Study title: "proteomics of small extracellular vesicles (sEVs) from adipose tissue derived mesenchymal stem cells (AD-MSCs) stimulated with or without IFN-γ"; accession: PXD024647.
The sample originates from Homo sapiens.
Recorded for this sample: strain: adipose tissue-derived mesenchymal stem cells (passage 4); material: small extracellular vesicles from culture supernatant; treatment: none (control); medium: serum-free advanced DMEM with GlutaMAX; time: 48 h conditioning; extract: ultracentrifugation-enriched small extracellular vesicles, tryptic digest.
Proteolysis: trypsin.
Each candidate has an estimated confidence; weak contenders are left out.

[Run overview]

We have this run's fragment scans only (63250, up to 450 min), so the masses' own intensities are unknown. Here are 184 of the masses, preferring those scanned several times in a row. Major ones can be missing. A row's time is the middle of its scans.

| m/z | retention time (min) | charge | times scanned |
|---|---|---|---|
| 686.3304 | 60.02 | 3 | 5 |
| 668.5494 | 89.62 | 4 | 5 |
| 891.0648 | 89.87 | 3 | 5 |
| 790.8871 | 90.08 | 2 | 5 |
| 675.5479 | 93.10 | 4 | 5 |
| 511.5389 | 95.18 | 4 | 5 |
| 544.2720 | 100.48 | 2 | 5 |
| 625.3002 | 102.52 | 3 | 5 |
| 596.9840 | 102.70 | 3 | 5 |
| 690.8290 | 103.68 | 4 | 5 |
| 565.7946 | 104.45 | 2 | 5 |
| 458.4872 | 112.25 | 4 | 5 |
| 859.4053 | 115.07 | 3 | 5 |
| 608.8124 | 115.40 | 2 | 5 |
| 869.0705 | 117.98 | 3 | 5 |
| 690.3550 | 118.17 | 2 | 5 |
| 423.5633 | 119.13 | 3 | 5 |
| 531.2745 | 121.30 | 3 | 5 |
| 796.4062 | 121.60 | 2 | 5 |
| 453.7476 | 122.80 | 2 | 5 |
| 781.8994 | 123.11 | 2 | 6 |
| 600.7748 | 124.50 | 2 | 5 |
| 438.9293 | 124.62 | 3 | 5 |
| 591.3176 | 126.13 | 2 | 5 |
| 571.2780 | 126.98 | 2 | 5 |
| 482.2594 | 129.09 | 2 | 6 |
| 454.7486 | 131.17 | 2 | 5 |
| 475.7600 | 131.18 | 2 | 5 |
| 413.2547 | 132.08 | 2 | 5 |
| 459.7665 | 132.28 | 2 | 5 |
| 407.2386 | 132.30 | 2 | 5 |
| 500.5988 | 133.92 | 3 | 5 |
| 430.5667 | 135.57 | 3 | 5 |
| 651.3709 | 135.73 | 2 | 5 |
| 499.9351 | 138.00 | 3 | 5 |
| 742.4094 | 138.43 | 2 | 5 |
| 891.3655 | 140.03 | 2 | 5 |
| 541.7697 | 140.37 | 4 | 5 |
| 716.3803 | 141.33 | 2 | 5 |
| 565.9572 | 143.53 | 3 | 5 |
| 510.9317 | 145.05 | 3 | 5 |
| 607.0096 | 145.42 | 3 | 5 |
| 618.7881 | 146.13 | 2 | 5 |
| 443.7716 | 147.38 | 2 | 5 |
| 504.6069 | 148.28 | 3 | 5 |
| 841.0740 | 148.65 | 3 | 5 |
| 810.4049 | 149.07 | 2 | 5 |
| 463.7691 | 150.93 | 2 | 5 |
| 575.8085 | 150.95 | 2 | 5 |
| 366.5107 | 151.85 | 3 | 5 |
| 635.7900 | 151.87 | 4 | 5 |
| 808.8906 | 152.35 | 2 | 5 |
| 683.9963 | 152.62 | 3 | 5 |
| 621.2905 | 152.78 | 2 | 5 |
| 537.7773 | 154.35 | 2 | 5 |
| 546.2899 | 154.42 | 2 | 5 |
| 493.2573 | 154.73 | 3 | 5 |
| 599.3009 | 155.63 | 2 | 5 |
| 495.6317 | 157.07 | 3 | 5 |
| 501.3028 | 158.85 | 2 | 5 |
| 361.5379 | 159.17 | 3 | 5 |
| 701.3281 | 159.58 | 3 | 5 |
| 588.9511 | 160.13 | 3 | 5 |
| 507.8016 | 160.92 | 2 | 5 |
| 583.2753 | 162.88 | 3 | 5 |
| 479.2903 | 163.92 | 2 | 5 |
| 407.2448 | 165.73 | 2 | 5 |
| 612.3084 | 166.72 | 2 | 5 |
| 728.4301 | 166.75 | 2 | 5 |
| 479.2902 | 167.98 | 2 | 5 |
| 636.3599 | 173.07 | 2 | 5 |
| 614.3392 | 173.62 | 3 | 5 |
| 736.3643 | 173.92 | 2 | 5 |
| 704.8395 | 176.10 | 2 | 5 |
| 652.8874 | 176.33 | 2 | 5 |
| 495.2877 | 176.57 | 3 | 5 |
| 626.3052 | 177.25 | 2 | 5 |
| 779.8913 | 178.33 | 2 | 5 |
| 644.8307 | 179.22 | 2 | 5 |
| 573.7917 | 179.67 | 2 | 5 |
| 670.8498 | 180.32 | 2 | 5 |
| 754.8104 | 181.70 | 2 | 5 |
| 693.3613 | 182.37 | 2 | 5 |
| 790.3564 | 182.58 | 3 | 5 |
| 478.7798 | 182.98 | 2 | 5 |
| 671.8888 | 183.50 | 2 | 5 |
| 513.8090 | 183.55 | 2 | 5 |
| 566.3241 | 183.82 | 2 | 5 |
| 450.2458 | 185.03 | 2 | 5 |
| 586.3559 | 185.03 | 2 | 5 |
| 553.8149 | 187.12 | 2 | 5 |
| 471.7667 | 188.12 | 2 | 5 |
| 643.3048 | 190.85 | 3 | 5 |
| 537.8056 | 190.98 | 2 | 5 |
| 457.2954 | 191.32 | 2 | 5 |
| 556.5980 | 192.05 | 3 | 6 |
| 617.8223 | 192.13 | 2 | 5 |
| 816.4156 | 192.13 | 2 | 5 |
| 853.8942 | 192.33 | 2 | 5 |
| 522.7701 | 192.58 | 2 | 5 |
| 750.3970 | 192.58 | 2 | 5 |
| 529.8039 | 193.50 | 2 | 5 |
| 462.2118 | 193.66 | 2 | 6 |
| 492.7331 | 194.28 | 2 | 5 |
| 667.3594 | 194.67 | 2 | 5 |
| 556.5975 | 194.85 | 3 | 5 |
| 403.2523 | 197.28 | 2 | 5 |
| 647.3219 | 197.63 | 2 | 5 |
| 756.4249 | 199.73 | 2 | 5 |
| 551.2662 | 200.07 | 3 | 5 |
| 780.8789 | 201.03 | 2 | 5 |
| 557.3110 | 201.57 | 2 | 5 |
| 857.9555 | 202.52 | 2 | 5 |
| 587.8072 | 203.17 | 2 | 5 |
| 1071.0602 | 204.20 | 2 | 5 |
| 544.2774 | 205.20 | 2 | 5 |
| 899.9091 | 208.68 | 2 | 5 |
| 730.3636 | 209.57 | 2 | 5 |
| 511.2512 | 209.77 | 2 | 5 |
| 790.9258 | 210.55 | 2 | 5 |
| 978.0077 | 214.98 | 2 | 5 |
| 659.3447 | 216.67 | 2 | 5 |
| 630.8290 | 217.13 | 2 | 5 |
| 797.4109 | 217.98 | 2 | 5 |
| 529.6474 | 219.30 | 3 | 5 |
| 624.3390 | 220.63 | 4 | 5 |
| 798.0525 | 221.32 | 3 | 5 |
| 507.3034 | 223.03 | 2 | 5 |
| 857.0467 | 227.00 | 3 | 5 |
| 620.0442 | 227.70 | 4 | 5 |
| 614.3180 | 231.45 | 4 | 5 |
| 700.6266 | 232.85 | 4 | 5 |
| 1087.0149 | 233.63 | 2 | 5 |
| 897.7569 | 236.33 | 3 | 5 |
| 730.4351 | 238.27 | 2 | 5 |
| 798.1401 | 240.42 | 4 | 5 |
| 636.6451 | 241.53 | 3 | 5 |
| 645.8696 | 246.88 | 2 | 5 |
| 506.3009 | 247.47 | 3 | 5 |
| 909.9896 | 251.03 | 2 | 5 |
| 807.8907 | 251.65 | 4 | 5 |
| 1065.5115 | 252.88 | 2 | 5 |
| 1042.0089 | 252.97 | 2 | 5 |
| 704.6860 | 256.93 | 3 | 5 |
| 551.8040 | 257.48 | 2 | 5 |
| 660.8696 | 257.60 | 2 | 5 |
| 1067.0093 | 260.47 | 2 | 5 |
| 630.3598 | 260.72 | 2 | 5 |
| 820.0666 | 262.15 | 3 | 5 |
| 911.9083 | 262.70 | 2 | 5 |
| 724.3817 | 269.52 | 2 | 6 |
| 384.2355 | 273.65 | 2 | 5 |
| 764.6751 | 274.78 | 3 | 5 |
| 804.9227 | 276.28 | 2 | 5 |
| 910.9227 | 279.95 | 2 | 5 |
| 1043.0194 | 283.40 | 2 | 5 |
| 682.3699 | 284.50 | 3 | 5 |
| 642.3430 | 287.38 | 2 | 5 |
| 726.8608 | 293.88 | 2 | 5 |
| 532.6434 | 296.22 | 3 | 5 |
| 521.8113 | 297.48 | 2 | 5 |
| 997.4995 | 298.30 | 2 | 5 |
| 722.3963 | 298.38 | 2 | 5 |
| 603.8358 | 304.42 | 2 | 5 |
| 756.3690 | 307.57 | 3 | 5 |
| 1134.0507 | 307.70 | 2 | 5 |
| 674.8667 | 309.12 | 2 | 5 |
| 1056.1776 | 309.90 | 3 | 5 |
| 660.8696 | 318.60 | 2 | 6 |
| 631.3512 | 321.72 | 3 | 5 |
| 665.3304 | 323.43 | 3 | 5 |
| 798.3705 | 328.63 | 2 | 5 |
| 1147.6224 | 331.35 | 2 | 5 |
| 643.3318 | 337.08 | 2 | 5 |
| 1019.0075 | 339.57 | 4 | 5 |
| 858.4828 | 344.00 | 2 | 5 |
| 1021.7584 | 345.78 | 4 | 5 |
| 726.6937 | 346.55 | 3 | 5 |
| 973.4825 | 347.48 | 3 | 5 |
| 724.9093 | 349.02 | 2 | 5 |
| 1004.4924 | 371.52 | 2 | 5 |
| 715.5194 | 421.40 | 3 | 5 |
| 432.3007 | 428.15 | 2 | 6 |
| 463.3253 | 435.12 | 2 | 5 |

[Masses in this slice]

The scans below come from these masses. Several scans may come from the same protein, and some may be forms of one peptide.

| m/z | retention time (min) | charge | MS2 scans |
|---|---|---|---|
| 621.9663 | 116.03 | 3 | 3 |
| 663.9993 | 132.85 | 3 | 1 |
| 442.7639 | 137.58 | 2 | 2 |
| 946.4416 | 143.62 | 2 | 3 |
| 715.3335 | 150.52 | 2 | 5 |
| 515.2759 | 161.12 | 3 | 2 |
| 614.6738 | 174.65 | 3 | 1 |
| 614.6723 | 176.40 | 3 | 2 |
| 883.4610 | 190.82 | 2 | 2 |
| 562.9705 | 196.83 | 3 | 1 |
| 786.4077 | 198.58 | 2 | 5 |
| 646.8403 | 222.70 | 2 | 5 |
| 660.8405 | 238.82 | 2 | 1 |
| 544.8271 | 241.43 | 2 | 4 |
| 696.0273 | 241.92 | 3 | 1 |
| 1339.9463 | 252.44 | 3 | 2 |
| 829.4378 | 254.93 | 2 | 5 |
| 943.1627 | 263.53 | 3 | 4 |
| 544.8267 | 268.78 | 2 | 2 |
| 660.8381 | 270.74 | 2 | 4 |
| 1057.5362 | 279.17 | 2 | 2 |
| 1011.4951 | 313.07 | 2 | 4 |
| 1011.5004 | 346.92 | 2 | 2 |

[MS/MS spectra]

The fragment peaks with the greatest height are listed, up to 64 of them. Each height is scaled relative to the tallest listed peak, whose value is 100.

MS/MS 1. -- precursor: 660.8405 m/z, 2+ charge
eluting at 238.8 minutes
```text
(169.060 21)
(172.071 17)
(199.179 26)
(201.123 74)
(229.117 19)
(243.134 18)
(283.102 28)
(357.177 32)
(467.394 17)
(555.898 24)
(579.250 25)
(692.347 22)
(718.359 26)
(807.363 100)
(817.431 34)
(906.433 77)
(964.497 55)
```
Fragment assignments: y(6) 718.359 | y(7) +V 817.431 | y(8) +F 964.497 | b(2) +DL 229.117 | b(3) +Q 357.177 | a(2) 201.123
Rank 1: DLQFVEVT(+27.99)DVK
Assignment confidence: very weak

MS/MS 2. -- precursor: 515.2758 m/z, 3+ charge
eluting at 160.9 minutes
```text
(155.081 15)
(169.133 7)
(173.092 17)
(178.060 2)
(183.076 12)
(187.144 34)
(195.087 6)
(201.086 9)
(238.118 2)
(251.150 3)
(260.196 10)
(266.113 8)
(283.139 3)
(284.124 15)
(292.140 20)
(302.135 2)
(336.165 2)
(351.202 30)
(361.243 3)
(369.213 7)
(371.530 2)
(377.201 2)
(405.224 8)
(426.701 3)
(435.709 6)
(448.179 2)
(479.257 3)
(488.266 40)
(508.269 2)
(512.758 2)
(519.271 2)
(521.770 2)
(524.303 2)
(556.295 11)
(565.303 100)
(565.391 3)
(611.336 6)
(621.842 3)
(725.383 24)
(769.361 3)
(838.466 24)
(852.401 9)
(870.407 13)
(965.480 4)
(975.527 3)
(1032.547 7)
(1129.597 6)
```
Fragment assignments: y(2) +IK 260.196 | y(3) +T 361.243 | y(4) +Y 524.303 | y(5) +S 611.336 | y(6) +N 725.383 | y(7) +L 838.466 | y(8) +H 975.527 | y(8)(2+) 488.266 | y(9) +G 1032.547 | y(10) +P 1129.597 | y(10)(2+) 565.303 | y(11)(2+) +I 621.842 | b(2) +EA 201.086 | b(3) +T 302.135 | y(8)-H2O(2+) 479.257 | y(9)-NH3(2+) 508.269 | y(10)-H2O(2+) 556.295 | b(2)-H2O 183.076 | b(3)-H2O 284.124 | a(2) 173.092 | PG internal 155.081 | GH internal 195.087 | HL internal 251.150 | PGH internal 292.140 | TIPG internal 369.213 | IPGH internal 405.224
Rank 1: EATIPGHLNSYTIK
Assignment confidence: very strong

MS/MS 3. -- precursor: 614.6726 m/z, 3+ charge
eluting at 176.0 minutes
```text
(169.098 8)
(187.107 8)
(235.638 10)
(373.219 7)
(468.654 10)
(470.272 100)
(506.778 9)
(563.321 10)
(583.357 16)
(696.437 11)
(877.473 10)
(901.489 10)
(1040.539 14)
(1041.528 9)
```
Fragment assignments: no ion series assigned
Rank 1: none found

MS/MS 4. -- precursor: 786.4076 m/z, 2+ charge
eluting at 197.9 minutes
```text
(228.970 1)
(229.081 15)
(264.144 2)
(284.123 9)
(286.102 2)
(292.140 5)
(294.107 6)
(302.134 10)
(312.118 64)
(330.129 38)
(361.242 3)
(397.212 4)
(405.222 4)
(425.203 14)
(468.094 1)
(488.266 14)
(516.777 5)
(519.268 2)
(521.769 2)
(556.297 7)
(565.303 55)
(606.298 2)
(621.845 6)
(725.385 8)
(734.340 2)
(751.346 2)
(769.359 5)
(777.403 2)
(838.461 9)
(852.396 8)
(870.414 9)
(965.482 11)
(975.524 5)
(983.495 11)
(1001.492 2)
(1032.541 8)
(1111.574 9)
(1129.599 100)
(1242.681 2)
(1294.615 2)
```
Relative to scan 2, the neutral mass is about 28.00 Da heavier. Shared peaks include scan 2's y(6), y(7), y(8), y(8)(2+), y(9), y(10), y(10)(2+) and y(11)(2+). Moved by the same mass: that scan's b(2) to 229.081, b(3) to 330.129.
Fragment assignments: y(3) +TIK 361.242 | y(6) +NSY 725.385 | y(7) +L 838.461 | y(8) +H 975.524 | y(8)(2+) 488.266 | y(9) +G 1032.541 | y(9)(2+) 516.777 | y(10) +P 1129.599 | y(10)(2+) 565.303 | y(11) +I 1242.681 | y(11)(2+) 621.845 | b(2) +(+27.99)-EA 229.081 | b(3) +T 330.129 | b(7) 734.340 | y(10)-H2O(2+) 556.297 | b(3)-H2O 312.118 | b(4)-H2O 425.203 | b(12)-H2O 1294.615 | a(3) 302.134 | precursor-H2O(2+) 777.403 | PGH internal 292.140 | IPGH internal 405.222 | PGHLN internal 519.268 | PGHLNS internal 606.298
Rank 1: (+27.99)-EATIPGHLNSYTIK
Assignment confidence: strong

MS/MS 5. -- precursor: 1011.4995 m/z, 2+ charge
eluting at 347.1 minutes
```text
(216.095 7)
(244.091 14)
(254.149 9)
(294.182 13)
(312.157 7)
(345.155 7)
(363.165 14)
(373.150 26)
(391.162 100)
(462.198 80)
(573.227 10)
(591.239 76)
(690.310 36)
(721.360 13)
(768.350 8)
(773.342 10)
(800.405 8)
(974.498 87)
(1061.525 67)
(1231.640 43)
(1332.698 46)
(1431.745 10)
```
Fragment assignments: y(2) +FK 294.182 | y(5) +TYY 721.360 | y(8) +PGV 974.498 | y(9) +S 1061.525 | y(11) +GL 1231.640 | y(12) +T 1332.698 | y(13) +V 1431.745 | b(2) +(+27.99)-NT 244.091 | b(3) +F 391.162 | b(4) +A 462.198 | b(5) +E 591.239 | b(6) +V 690.310 | b(3)-H2O 373.150 | b(5)-H2O 573.227 | b(7)-H2O 773.342 | a(2) 216.095 | a(3) 363.165 | PGV internal 254.149
Rank 1: (+27.99)-NTFAEVTGLSPGVTYYFK
Assignment confidence: strong

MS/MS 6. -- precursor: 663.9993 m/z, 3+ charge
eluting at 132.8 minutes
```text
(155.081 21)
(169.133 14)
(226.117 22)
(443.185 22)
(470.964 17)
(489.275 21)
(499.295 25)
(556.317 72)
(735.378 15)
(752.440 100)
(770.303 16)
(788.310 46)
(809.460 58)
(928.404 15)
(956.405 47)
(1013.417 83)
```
Fragment assignments: y(5) 499.295 | y(6) +G 556.317 | y(8) +PV 752.440 | y(9) +G 809.460 | y(11)(2+) +PA 489.275 | b(8) 788.310 | b(9)(2+) +P 443.185 | b(10) +A 956.405 | b(11) +G 1013.417 | b(8)-H2O 770.303 | a(10) 928.404 | GP internal 155.081 | GPA internal 226.117
Rank 1: (+27.99)-SGDRGETGPAGPAGPVGPVGAR
Assignment confidence: very weak
Next best: S(+27.99)GDRGETGPAGPAGPVGPVGAR, very weak
Same sequence; the site is what is uncertain.

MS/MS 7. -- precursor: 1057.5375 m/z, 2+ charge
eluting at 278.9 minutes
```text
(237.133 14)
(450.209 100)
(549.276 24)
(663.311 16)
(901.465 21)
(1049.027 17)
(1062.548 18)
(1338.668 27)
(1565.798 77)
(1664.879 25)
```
Fragment assignments: y(9) 1062.548 | y(11) +FE 1338.668 | y(13) +NL 1565.798 | y(14) +V 1664.879 | y(15)(2+) +H 901.465 | b(4) 450.209 | b(5) +V 549.276 | b(6) +N 663.311 | precursor-NH3(2+) 1049.027 | VH internal 237.133
Rank 1: (+27.99)-NAVHVNLFETPVEAQYVR
Assignment confidence: very weak

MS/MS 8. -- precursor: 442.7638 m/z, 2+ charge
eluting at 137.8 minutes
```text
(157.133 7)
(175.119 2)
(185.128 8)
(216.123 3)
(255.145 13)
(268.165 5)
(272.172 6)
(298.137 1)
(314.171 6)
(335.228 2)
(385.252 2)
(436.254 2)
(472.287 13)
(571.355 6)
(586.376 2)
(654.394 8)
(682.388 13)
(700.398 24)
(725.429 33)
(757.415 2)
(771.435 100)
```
Fragment assignments: y(1) +R 175.119 | y(2) +P 272.172 | y(4) +LS 472.287 | y(6) +DI 700.398 | y(7) +A 771.435 | b(2) +LA 185.128 | y(2)-NH3 255.145 | y(6)-H2O 682.388 | a(2) 157.133
Rank 1: LADILSPR
Assignment confidence: very strong

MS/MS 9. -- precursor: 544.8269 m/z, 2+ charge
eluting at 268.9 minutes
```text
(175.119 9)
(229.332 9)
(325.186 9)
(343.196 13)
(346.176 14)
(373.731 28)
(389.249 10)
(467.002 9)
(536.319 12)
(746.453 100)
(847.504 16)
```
Fragment assignments: y(1) +R 175.119 | y(6) 746.453 | y(6)(2+) 373.731 | y(7) +T 847.504 | b(4) 343.196 | b(4)-H2O 325.186 | precursor-NH3(2+) 536.319
Rank 1: GALTKVKESR
Assignment confidence: strong

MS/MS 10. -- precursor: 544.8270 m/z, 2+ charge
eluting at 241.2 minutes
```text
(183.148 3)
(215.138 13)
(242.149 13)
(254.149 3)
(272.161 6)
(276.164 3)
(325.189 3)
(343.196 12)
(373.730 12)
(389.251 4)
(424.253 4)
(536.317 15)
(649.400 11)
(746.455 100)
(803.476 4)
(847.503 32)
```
The same precursor as scan 9, but 28 min earlier. The peaks in common include that scan's b(4), y(6), y(6)(2+) and y(7).
Fragment assignments: y(6) 746.455 | y(6)(2+) 373.730 | y(7) +T 847.503 | y(7)(2+) 424.253 | b(3) +GAL 242.149 | b(4) +T 343.196 | b(4)-H2O 325.189 | precursor-NH3(2+) 536.317 | LT internal 215.138
Rank 1: GALTKVKESR
Assignment confidence: weak

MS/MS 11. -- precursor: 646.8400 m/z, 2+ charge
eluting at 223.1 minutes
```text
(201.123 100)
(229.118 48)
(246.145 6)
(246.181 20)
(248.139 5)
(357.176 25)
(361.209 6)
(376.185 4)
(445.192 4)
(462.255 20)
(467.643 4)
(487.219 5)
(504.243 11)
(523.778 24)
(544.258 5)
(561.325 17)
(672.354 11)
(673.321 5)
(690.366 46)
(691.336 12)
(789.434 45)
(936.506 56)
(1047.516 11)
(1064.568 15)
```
Fragment assignments: y(2) +VK 246.181 | y(3) +D 361.209 | y(4) +T 462.255 | y(5) +V 561.325 | y(6) +E 690.366 | y(7) +V 789.434 | y(8) +F 936.506 | y(9) +Q 1064.568 | b(2) +DL 229.118 | b(3) +Q 357.176 | b(4) +F 504.243 | y(6)-H2O 672.354 | y(9)-H2O(2+) 523.778 | b(4)-NH3 487.219 | a(2) 201.123 | FVE internal 376.185 | EVTD internal 445.192
Rank 1: DLQFVEVTDVK
Assignment confidence: very strong

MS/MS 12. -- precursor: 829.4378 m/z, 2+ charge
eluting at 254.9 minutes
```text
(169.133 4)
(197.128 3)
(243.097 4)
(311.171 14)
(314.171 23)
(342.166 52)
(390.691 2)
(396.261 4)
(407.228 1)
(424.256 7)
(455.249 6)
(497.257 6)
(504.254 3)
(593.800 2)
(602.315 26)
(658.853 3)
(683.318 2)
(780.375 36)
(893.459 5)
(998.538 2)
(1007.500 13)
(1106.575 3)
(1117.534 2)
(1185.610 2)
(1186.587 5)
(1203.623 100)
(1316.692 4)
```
Fragment assignments: y(4) 497.257 | y(6) +GE 683.318 | y(7) +P 780.375 | y(7)(2+) 390.691 | y(8) +L 893.459 | y(9) +N 1007.500 | y(9)(2+) 504.254 | y(10) +V 1106.575 | y(11) +P 1203.623 | y(11)(2+) 602.315 | y(12)(2+) +I 658.853 | b(2) +(+27.99)-VD 243.097 | b(3) +V 342.166 | b(4) +I 455.249 | y(11)-H2O 1185.610 | y(11)-NH3 1186.587 | y(11)-NH3(2+) 593.800 | a(3) 314.171 | PV-CO internal 169.133 | PV internal 197.128 | PVN internal 311.171 | IPVN internal 424.256
Rank 1: (+27.99)-VDVIPVNLPGEHGQR
Assignment confidence: strong

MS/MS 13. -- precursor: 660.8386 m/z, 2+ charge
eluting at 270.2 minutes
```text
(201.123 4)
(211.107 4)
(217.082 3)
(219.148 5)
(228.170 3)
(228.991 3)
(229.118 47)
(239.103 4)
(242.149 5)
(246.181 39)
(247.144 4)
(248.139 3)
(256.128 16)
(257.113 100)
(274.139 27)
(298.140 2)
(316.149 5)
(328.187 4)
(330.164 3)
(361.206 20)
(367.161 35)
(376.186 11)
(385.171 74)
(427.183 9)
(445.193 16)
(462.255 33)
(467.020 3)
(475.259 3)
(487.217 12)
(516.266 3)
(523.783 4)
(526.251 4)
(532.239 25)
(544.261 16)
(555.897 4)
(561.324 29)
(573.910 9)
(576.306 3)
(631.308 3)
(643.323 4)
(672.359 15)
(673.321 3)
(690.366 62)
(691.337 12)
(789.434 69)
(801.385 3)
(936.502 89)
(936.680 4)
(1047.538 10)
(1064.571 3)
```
Relative to scan 11, this peptide measures about 28.00 Da heavier. Recurring here: scan 11's y(2), y(3), y(4), y(5), y(6), y(7) and y(8). Moved by the same mass: that scan's b(2) to 257.113, b(3) to 385.171, b(4) to 532.239.
Fragment assignments: y(2) +VK 246.181 | y(3) +D 361.206 | y(4) +T 462.255 | y(5) +V 561.324 | y(6) +E 690.366 | y(7) +V 789.434 | y(8) +F 936.502 | b(2) +(+27.99)-DL 257.113 | b(3) +Q 385.171 | b(4) +F 532.239 | b(5) +V 631.308 | y(2)-H2O 228.170 | y(6)-H2O 672.359 | y(9)-NH3 1047.538 | y(9)-H2O(2+) 523.783 | b(2)-H2O 239.103 | b(3)-H2O 367.161 | a(2) 229.118 | VT internal 201.123 | TD internal 217.082 | FV-CO internal 219.148 | LQ internal 242.149 | FV internal 247.144 | VTD-H2O internal 298.140 | VTD internal 316.149 | VEV internal 328.187 | EVT internal 330.164 | FVE internal 376.186 | EVTD internal 445.193
Rank 1: (+27.99)-DLQFVEVTDVK
Assignment confidence: strong

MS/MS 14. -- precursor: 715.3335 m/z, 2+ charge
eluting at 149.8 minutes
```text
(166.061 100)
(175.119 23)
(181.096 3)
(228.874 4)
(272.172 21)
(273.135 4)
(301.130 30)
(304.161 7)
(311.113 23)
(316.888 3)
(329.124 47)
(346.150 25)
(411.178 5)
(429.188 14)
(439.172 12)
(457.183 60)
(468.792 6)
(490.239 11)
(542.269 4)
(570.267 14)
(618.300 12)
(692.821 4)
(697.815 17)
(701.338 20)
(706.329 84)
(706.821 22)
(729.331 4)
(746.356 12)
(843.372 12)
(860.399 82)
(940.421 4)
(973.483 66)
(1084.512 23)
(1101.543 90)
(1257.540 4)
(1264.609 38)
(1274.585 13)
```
Fragment assignments: y(1) +R 175.119 | y(2) +E 304.161 | y(3) +W 490.239 | y(4) +Q 618.300 | y(5) +Q 746.356 | y(6) +N 860.399 | y(7) +I 973.483 | y(8) +Q 1101.543 | y(9) +Y 1264.609 | b(1) +(+27.99)-H 166.061 | b(2) +Y 329.124 | b(3) +Q 457.183 | b(4) +I 570.267 | b(7) +NQQ 940.421 | y(5)-NH3 729.331 | y(6)-NH3 843.372 | y(8)-NH3 1084.512 | y(8)-H2O(2+) 542.269 | b(2)-H2O 311.113 | b(3)-H2O 439.172 | a(2) 301.130 | a(3) 429.188 | precursor-H2O(2+) 706.329 | precursor-NH3(2+) 706.821
Rank 1: (+27.99)-HYQINQQWER
Assignment confidence: strong

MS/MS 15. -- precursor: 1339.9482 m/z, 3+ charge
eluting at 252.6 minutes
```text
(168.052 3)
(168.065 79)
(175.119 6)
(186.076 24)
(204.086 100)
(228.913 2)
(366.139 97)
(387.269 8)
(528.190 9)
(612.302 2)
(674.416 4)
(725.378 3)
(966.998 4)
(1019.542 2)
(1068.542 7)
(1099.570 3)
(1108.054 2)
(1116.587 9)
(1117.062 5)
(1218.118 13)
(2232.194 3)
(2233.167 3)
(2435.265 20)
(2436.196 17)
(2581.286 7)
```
Fragment assignments: y(1) +R 175.119 | y(3) +LV 387.269 | y(6) +STV 674.416 | y(9) +ETD 1019.542 | y(17)(2+) 966.998 | b(6) 612.302 | b(7) +L 725.378 | b(10) +QFV 1099.570 | HexNAc-2H2O 168.065 | HexNAc-H2O 186.076 | HexNAc 204.086 | HexHexNAc 366.139 | Hex2HexNAc 528.190 | Y0(2+) 1116.587 | Y1(2+) 1218.118
Rank 1: LDAPTNLQFVNETDSTVLVR plus an N-glycan near 1785 Da; its composition is open, taking the precursor as the M+1 isotope peak
Assignment confidence: strong

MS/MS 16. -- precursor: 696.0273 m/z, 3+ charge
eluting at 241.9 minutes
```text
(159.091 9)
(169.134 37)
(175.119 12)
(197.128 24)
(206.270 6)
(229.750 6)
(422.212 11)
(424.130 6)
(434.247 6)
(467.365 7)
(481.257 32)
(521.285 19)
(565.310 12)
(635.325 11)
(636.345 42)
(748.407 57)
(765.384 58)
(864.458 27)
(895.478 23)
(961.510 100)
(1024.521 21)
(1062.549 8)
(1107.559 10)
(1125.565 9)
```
Fragment assignments: y(1) +R 175.119 | y(4) +QYV 565.310 | y(5) +A 636.345 | y(6) +E 765.384 | y(7) +V 864.458 | y(8) +P 961.510 | y(8)(2+) 481.257 | y(9) +T 1062.549 | b(4) 422.212 | b(5) +V 521.285 | b(6) +N 635.325 | b(7) +L 748.407 | b(8) +F 895.478 | b(9) +E 1024.521 | b(10) +T 1125.565 | b(10)-H2O 1107.559 | PV-CO internal 169.134 | PV internal 197.128
Rank 1: NAVHVNLFETPVEAQYVR
Assignment confidence: very strong

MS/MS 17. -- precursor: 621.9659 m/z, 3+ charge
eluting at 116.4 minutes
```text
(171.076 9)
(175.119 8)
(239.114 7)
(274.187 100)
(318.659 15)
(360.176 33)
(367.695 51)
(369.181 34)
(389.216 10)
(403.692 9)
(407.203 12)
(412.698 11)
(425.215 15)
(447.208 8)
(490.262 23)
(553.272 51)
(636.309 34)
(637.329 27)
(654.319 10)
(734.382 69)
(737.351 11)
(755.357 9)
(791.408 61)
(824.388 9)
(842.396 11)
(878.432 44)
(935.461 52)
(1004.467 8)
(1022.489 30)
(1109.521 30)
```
Fragment assignments: y(1) +R 175.119 | y(2) +V 274.187 | y(3) +D 389.216 | y(4) +T 490.262 | y(5) +F 637.329 | y(6) +P 734.382 | y(6)(2+) 367.695 | y(7) +G 791.408 | y(8) +S 878.432 | y(9) +G 935.461 | y(10) +S 1022.489 | y(11) +S 1109.521 | b(2) +HT 239.114 | b(4) +SV 425.215 | b(5) +Q 553.272 | b(6) +T 654.319 | b(8) +TS 842.396 | y(10)-H2O 1004.467 | b(4)-H2O 407.203 | b(6)-H2O 636.309 | b(6)-H2O(2+) 318.659 | b(7)-H2O 737.351 | b(7)-H2O(2+) 369.181 | b(8)-H2O 824.388 | b(8)-H2O(2+) 412.698
Rank 1: HTSVQTTSSGSGPFTDVR
Assignment confidence: very strong

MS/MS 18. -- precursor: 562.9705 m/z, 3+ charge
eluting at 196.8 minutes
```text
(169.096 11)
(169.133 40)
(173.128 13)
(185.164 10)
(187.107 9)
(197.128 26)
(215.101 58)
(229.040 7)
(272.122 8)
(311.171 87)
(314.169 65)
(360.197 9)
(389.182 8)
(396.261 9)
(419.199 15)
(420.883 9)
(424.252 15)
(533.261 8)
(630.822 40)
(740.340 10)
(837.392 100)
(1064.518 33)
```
Fragment assignments: y(3) +GQR 360.197 | y(6) +GEH(+57.02) 740.340 | y(7) +P 837.392 | y(7)(2+) 419.199 | y(9) +NL 1064.518 | y(11)(2+) +PV 630.822 | b(2) +VD 215.101 | b(3) +V 314.169 | a(2) 187.107 | PV-CO internal 169.133 | PV internal 197.128 | PVN internal 311.171 | IPVN internal 424.252
Rank 1: VDVIPVNLPGEH(+57.02)GQR
Assignment confidence: weak
Next best: VDVIPVNLPGE(+57.02)HGQR, very weak
Same sequence; the site is what is uncertain.

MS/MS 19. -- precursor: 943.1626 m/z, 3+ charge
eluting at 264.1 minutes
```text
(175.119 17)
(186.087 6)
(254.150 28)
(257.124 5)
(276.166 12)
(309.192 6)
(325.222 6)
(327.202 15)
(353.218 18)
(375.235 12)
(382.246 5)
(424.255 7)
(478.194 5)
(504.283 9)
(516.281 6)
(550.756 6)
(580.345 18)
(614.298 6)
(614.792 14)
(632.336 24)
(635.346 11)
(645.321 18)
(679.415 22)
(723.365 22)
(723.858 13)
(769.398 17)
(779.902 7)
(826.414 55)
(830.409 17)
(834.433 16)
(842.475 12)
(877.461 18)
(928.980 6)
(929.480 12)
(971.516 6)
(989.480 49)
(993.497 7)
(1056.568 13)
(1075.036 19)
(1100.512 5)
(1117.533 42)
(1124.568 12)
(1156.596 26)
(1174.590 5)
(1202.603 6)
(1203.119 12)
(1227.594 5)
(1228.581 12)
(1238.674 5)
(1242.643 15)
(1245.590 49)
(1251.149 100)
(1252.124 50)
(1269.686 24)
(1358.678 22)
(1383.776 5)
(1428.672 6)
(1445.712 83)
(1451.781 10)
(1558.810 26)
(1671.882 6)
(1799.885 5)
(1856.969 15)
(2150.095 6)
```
Fragment assignments: y(1) +R 175.119 | y(2) +T 276.166 | y(3) +V 375.235 | y(4) +E 504.283 | y(5) +Q 632.336 | y(6) +H 769.398 | y(7) +G 826.414 | y(8) +Y 989.480 | y(9) +Q 1117.533 | y(10) +Q 1245.590 | y(11) +I 1358.678 | y(12) +S 1445.712 | y(12)(2+) 723.365 | y(13) +I 1558.810 | y(13)(2+) 779.902 | y(14) +L 1671.882 | y(16) +GQ 1856.969 | y(16)(2+) 928.980 | y(17)(2+) +E 993.497 | y(18)(2+) +Y 1075.036 | y(19)(2+) +V 1124.568 | y(21)(2+) +GV 1202.603 | y(22)(2+) +P 1251.149 | y(22)(3+) 834.433 | b(3) +(+27.99)-GLK 327.202 | b(4) +P 424.255 | b(6) +GV 580.345 | b(7) +V 679.415 | b(8) +Y 842.475 | b(9) +E 971.516 | b(11) +GQ 1156.596 | b(12) +L 1269.686 | b(12)(2+) 635.346 | y(9)-NH3 1100.512 | y(9)-NH3(2+) 550.756 | y(10)-H2O 1227.594 | y(10)-NH3 1228.581 | y(10)-H2O(2+) 614.298 | y(10)-NH3(2+) 614.792 | y(12)-NH3 1428.672 | y(22)-NH3(2+) 1242.643 | b(3)-H2O 309.192 | b(14)-H2O 1451.781 | GQ internal 186.087 | PGV internal 254.150 | QQ internal 257.124 | PGVV internal 353.218 | KPGV internal 382.246 | YEGQ internal 478.194 | PGVVY internal 516.281 | PGVVYE internal 645.321 | y(16)(2+) M+1 929.480
Rank 1: (+27.99)-GLKPGVVYEGQLISIQQYGHQEVTR
Assignment confidence: moderate

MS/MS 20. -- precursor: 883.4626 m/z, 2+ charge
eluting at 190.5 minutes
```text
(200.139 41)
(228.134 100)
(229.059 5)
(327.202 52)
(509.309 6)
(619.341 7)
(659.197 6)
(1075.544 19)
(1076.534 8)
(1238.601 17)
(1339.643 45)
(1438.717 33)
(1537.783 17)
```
Fragment assignments: y(12) 1438.717 | y(13) +V 1537.783 | b(2) +LN 228.134 | b(3) +V 327.202 | a(2) 200.139
Rank 1: LNVFDDGTLMIRNTR with an M+1 precursor
Assignment confidence: weak

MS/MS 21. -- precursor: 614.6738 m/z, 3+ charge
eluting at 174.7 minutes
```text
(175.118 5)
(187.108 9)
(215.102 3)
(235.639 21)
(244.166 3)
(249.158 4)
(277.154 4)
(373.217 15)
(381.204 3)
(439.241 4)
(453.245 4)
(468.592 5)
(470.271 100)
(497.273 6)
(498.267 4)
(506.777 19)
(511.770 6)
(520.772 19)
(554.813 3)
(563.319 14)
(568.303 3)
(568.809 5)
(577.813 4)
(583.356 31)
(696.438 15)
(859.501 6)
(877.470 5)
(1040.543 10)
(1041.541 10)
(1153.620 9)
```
Fragment assignments: no ion series assigned
Rank 1: no peptide assigned

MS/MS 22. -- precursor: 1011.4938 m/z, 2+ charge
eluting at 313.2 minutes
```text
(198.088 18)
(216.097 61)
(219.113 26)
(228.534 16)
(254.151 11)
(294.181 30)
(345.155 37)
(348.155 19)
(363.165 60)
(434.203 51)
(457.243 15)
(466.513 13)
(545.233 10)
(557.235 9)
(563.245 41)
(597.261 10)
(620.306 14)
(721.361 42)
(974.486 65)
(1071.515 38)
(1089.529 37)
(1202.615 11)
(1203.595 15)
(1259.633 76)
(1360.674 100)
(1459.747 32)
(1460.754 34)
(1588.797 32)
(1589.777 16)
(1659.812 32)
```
Same precursor as scan 5, but 34 min earlier. A modification may sit on another residue here, which would move the fragments between the two sites. The peaks in common include scan 5's y(2), y(5) and y(8).
Fragment assignments: y(2) +FK 294.181 | y(3) +Y 457.243 | y(4) +Y 620.306 | y(5) +T 721.361 | y(8) +PGV 974.486 | y(9) +S(+27.99) 1089.529 | y(10) +L 1202.615 | y(11) +G 1259.633 | y(12) +T 1360.674 | y(13) +V 1459.747 | y(14) +E 1588.797 | y(15) +A 1659.812 | b(2) +NT 216.097 | b(3) +F 363.165 | b(4) +A 434.203 | b(5) +E 563.245 | y(9)-H2O 1071.515 | b(2)-H2O 198.088 | b(3)-H2O 345.155 | b(5)-H2O 545.233 | FA internal 219.113 | PGV internal 254.151 | FAE internal 348.155 | y(13) M+1 1460.754
Rank 1: NTFAEVTGLS(+27.99)PGVTYYFK
Assignment confidence: strong

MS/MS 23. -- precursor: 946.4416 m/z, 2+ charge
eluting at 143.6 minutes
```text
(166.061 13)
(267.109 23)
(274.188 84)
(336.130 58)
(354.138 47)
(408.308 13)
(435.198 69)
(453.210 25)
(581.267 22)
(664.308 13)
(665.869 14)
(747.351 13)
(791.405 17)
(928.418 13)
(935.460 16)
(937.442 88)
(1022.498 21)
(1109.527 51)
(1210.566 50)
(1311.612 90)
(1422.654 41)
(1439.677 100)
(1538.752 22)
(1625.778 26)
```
Against scan 17, this peptide measures about 27.99 Da heavier. Recurring here: that scan's y(2), y(7), y(9), y(10) and y(11). Shifted by that mass: scan 17's b(2) to 267.109, b(4) to 453.210, b(5) to 581.267.
Fragment assignments: y(2) +VR 274.188 | y(7) 791.405 | y(9) +GS 935.460 | y(10) +S 1022.498 | y(11) +S 1109.527 | y(12) +T 1210.566 | y(13) +T 1311.612 | y(14) +Q 1439.677 | y(15) +V 1538.752 | y(16) +S 1625.778 | b(1) +(+27.99)-H 166.061 | b(2) +T 267.109 | b(3) +S 354.138 | b(4) +V 453.210 | b(5) +Q 581.267 | y(14)-NH3 1422.654 | b(3)-H2O 336.130 | b(4)-H2O 435.198 | b(6)-H2O 664.308 | precursor-H2O(2+) 937.442
Rank 1: (+27.99)-HTSVQTTSSGSGPFTDVR
Assignment confidence: strong

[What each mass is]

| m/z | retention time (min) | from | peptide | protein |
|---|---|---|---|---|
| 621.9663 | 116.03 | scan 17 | HTSVQTTSSGSGPFTDVR | FN1 |
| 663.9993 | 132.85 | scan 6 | (+27.99)-SGDRGETGPAGPAGPVGPVGAR (only a guess) | COL1A1, if the peptide is right |
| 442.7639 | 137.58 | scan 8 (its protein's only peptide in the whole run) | LADILSPR | ARHGEF17 (rests on one peptide) |
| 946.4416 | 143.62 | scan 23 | (+27.99)-HTSVQTTSSGSGPFTDVR | FN1 |
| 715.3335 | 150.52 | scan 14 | (+27.99)-HYQINQQWER | FN1 |
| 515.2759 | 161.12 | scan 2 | EATIPGHLNSYTIK | FN1 |
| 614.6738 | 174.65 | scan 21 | unlabelled | - |
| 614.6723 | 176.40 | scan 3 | unlabelled | - |
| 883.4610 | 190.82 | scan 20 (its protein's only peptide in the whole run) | LNVFDDGTLMIRNTR with an M+1 precursor (uncertain) | PXDNL, if the peptide is right (rests on one peptide) |
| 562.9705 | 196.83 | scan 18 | VDVIPVNLPGEH(+57.02)GQR (only a guess) | FN1, if the peptide is right |
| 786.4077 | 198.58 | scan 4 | (+27.99)-EATIPGHLNSYTIK | FN1 |
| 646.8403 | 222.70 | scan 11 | DLQFVEVTDVK | FN1 |
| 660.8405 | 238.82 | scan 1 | DLQFVEVT(+27.99)DVK (only a guess) | FN1, if the peptide is right |
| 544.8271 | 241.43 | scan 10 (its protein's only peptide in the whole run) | GALTKVKESR (uncertain) | SNX18, if the peptide is right (rests on one peptide) |
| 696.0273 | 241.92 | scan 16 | NAVHVNLFETPVEAQYVR | MFGE8 |
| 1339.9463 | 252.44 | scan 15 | LDAPTNLQFVNETDSTVLVR with an N-glycan of about 1785 Da, composition not settled, taking the precursor as the M+1 isotope peak | FN1 |
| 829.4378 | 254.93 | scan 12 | (+27.99)-VDVIPVNLPGEHGQR | FN1 |
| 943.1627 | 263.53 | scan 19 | (+27.99)-GLKPGVVYEGQLISIQQYGHQEVTR (uncertain) | FN1, if the peptide is right |
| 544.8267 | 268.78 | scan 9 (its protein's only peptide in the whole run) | GALTKVKESR | SNX18 (rests on one peptide) |
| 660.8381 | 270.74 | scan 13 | (+27.99)-DLQFVEVTDVK | FN1 |
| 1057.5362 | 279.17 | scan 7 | (+27.99)-NAVHVNLFETPVEAQYVR (only a guess) | MFGE8, if the peptide is right |
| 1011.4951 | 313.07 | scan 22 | NTFAEVTGLS(+27.99)PGVTYYFK | FN1 |
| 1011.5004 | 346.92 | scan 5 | (+27.99)-NTFAEVTGLSPGVTYYFK | FN1 |

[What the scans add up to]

- Scans 2, 4, 5, 11, 12, 13, 14, 15, 17, 22 and 23: 7 peptides of Fibronectin (FN1, P02751). These scans cover residues 58-67, 273-290, 656-669, 912-922, 939-953, 959-976 and 997-1016 of its 2477 residues. Scans 1, 18 and 19 may belong here too.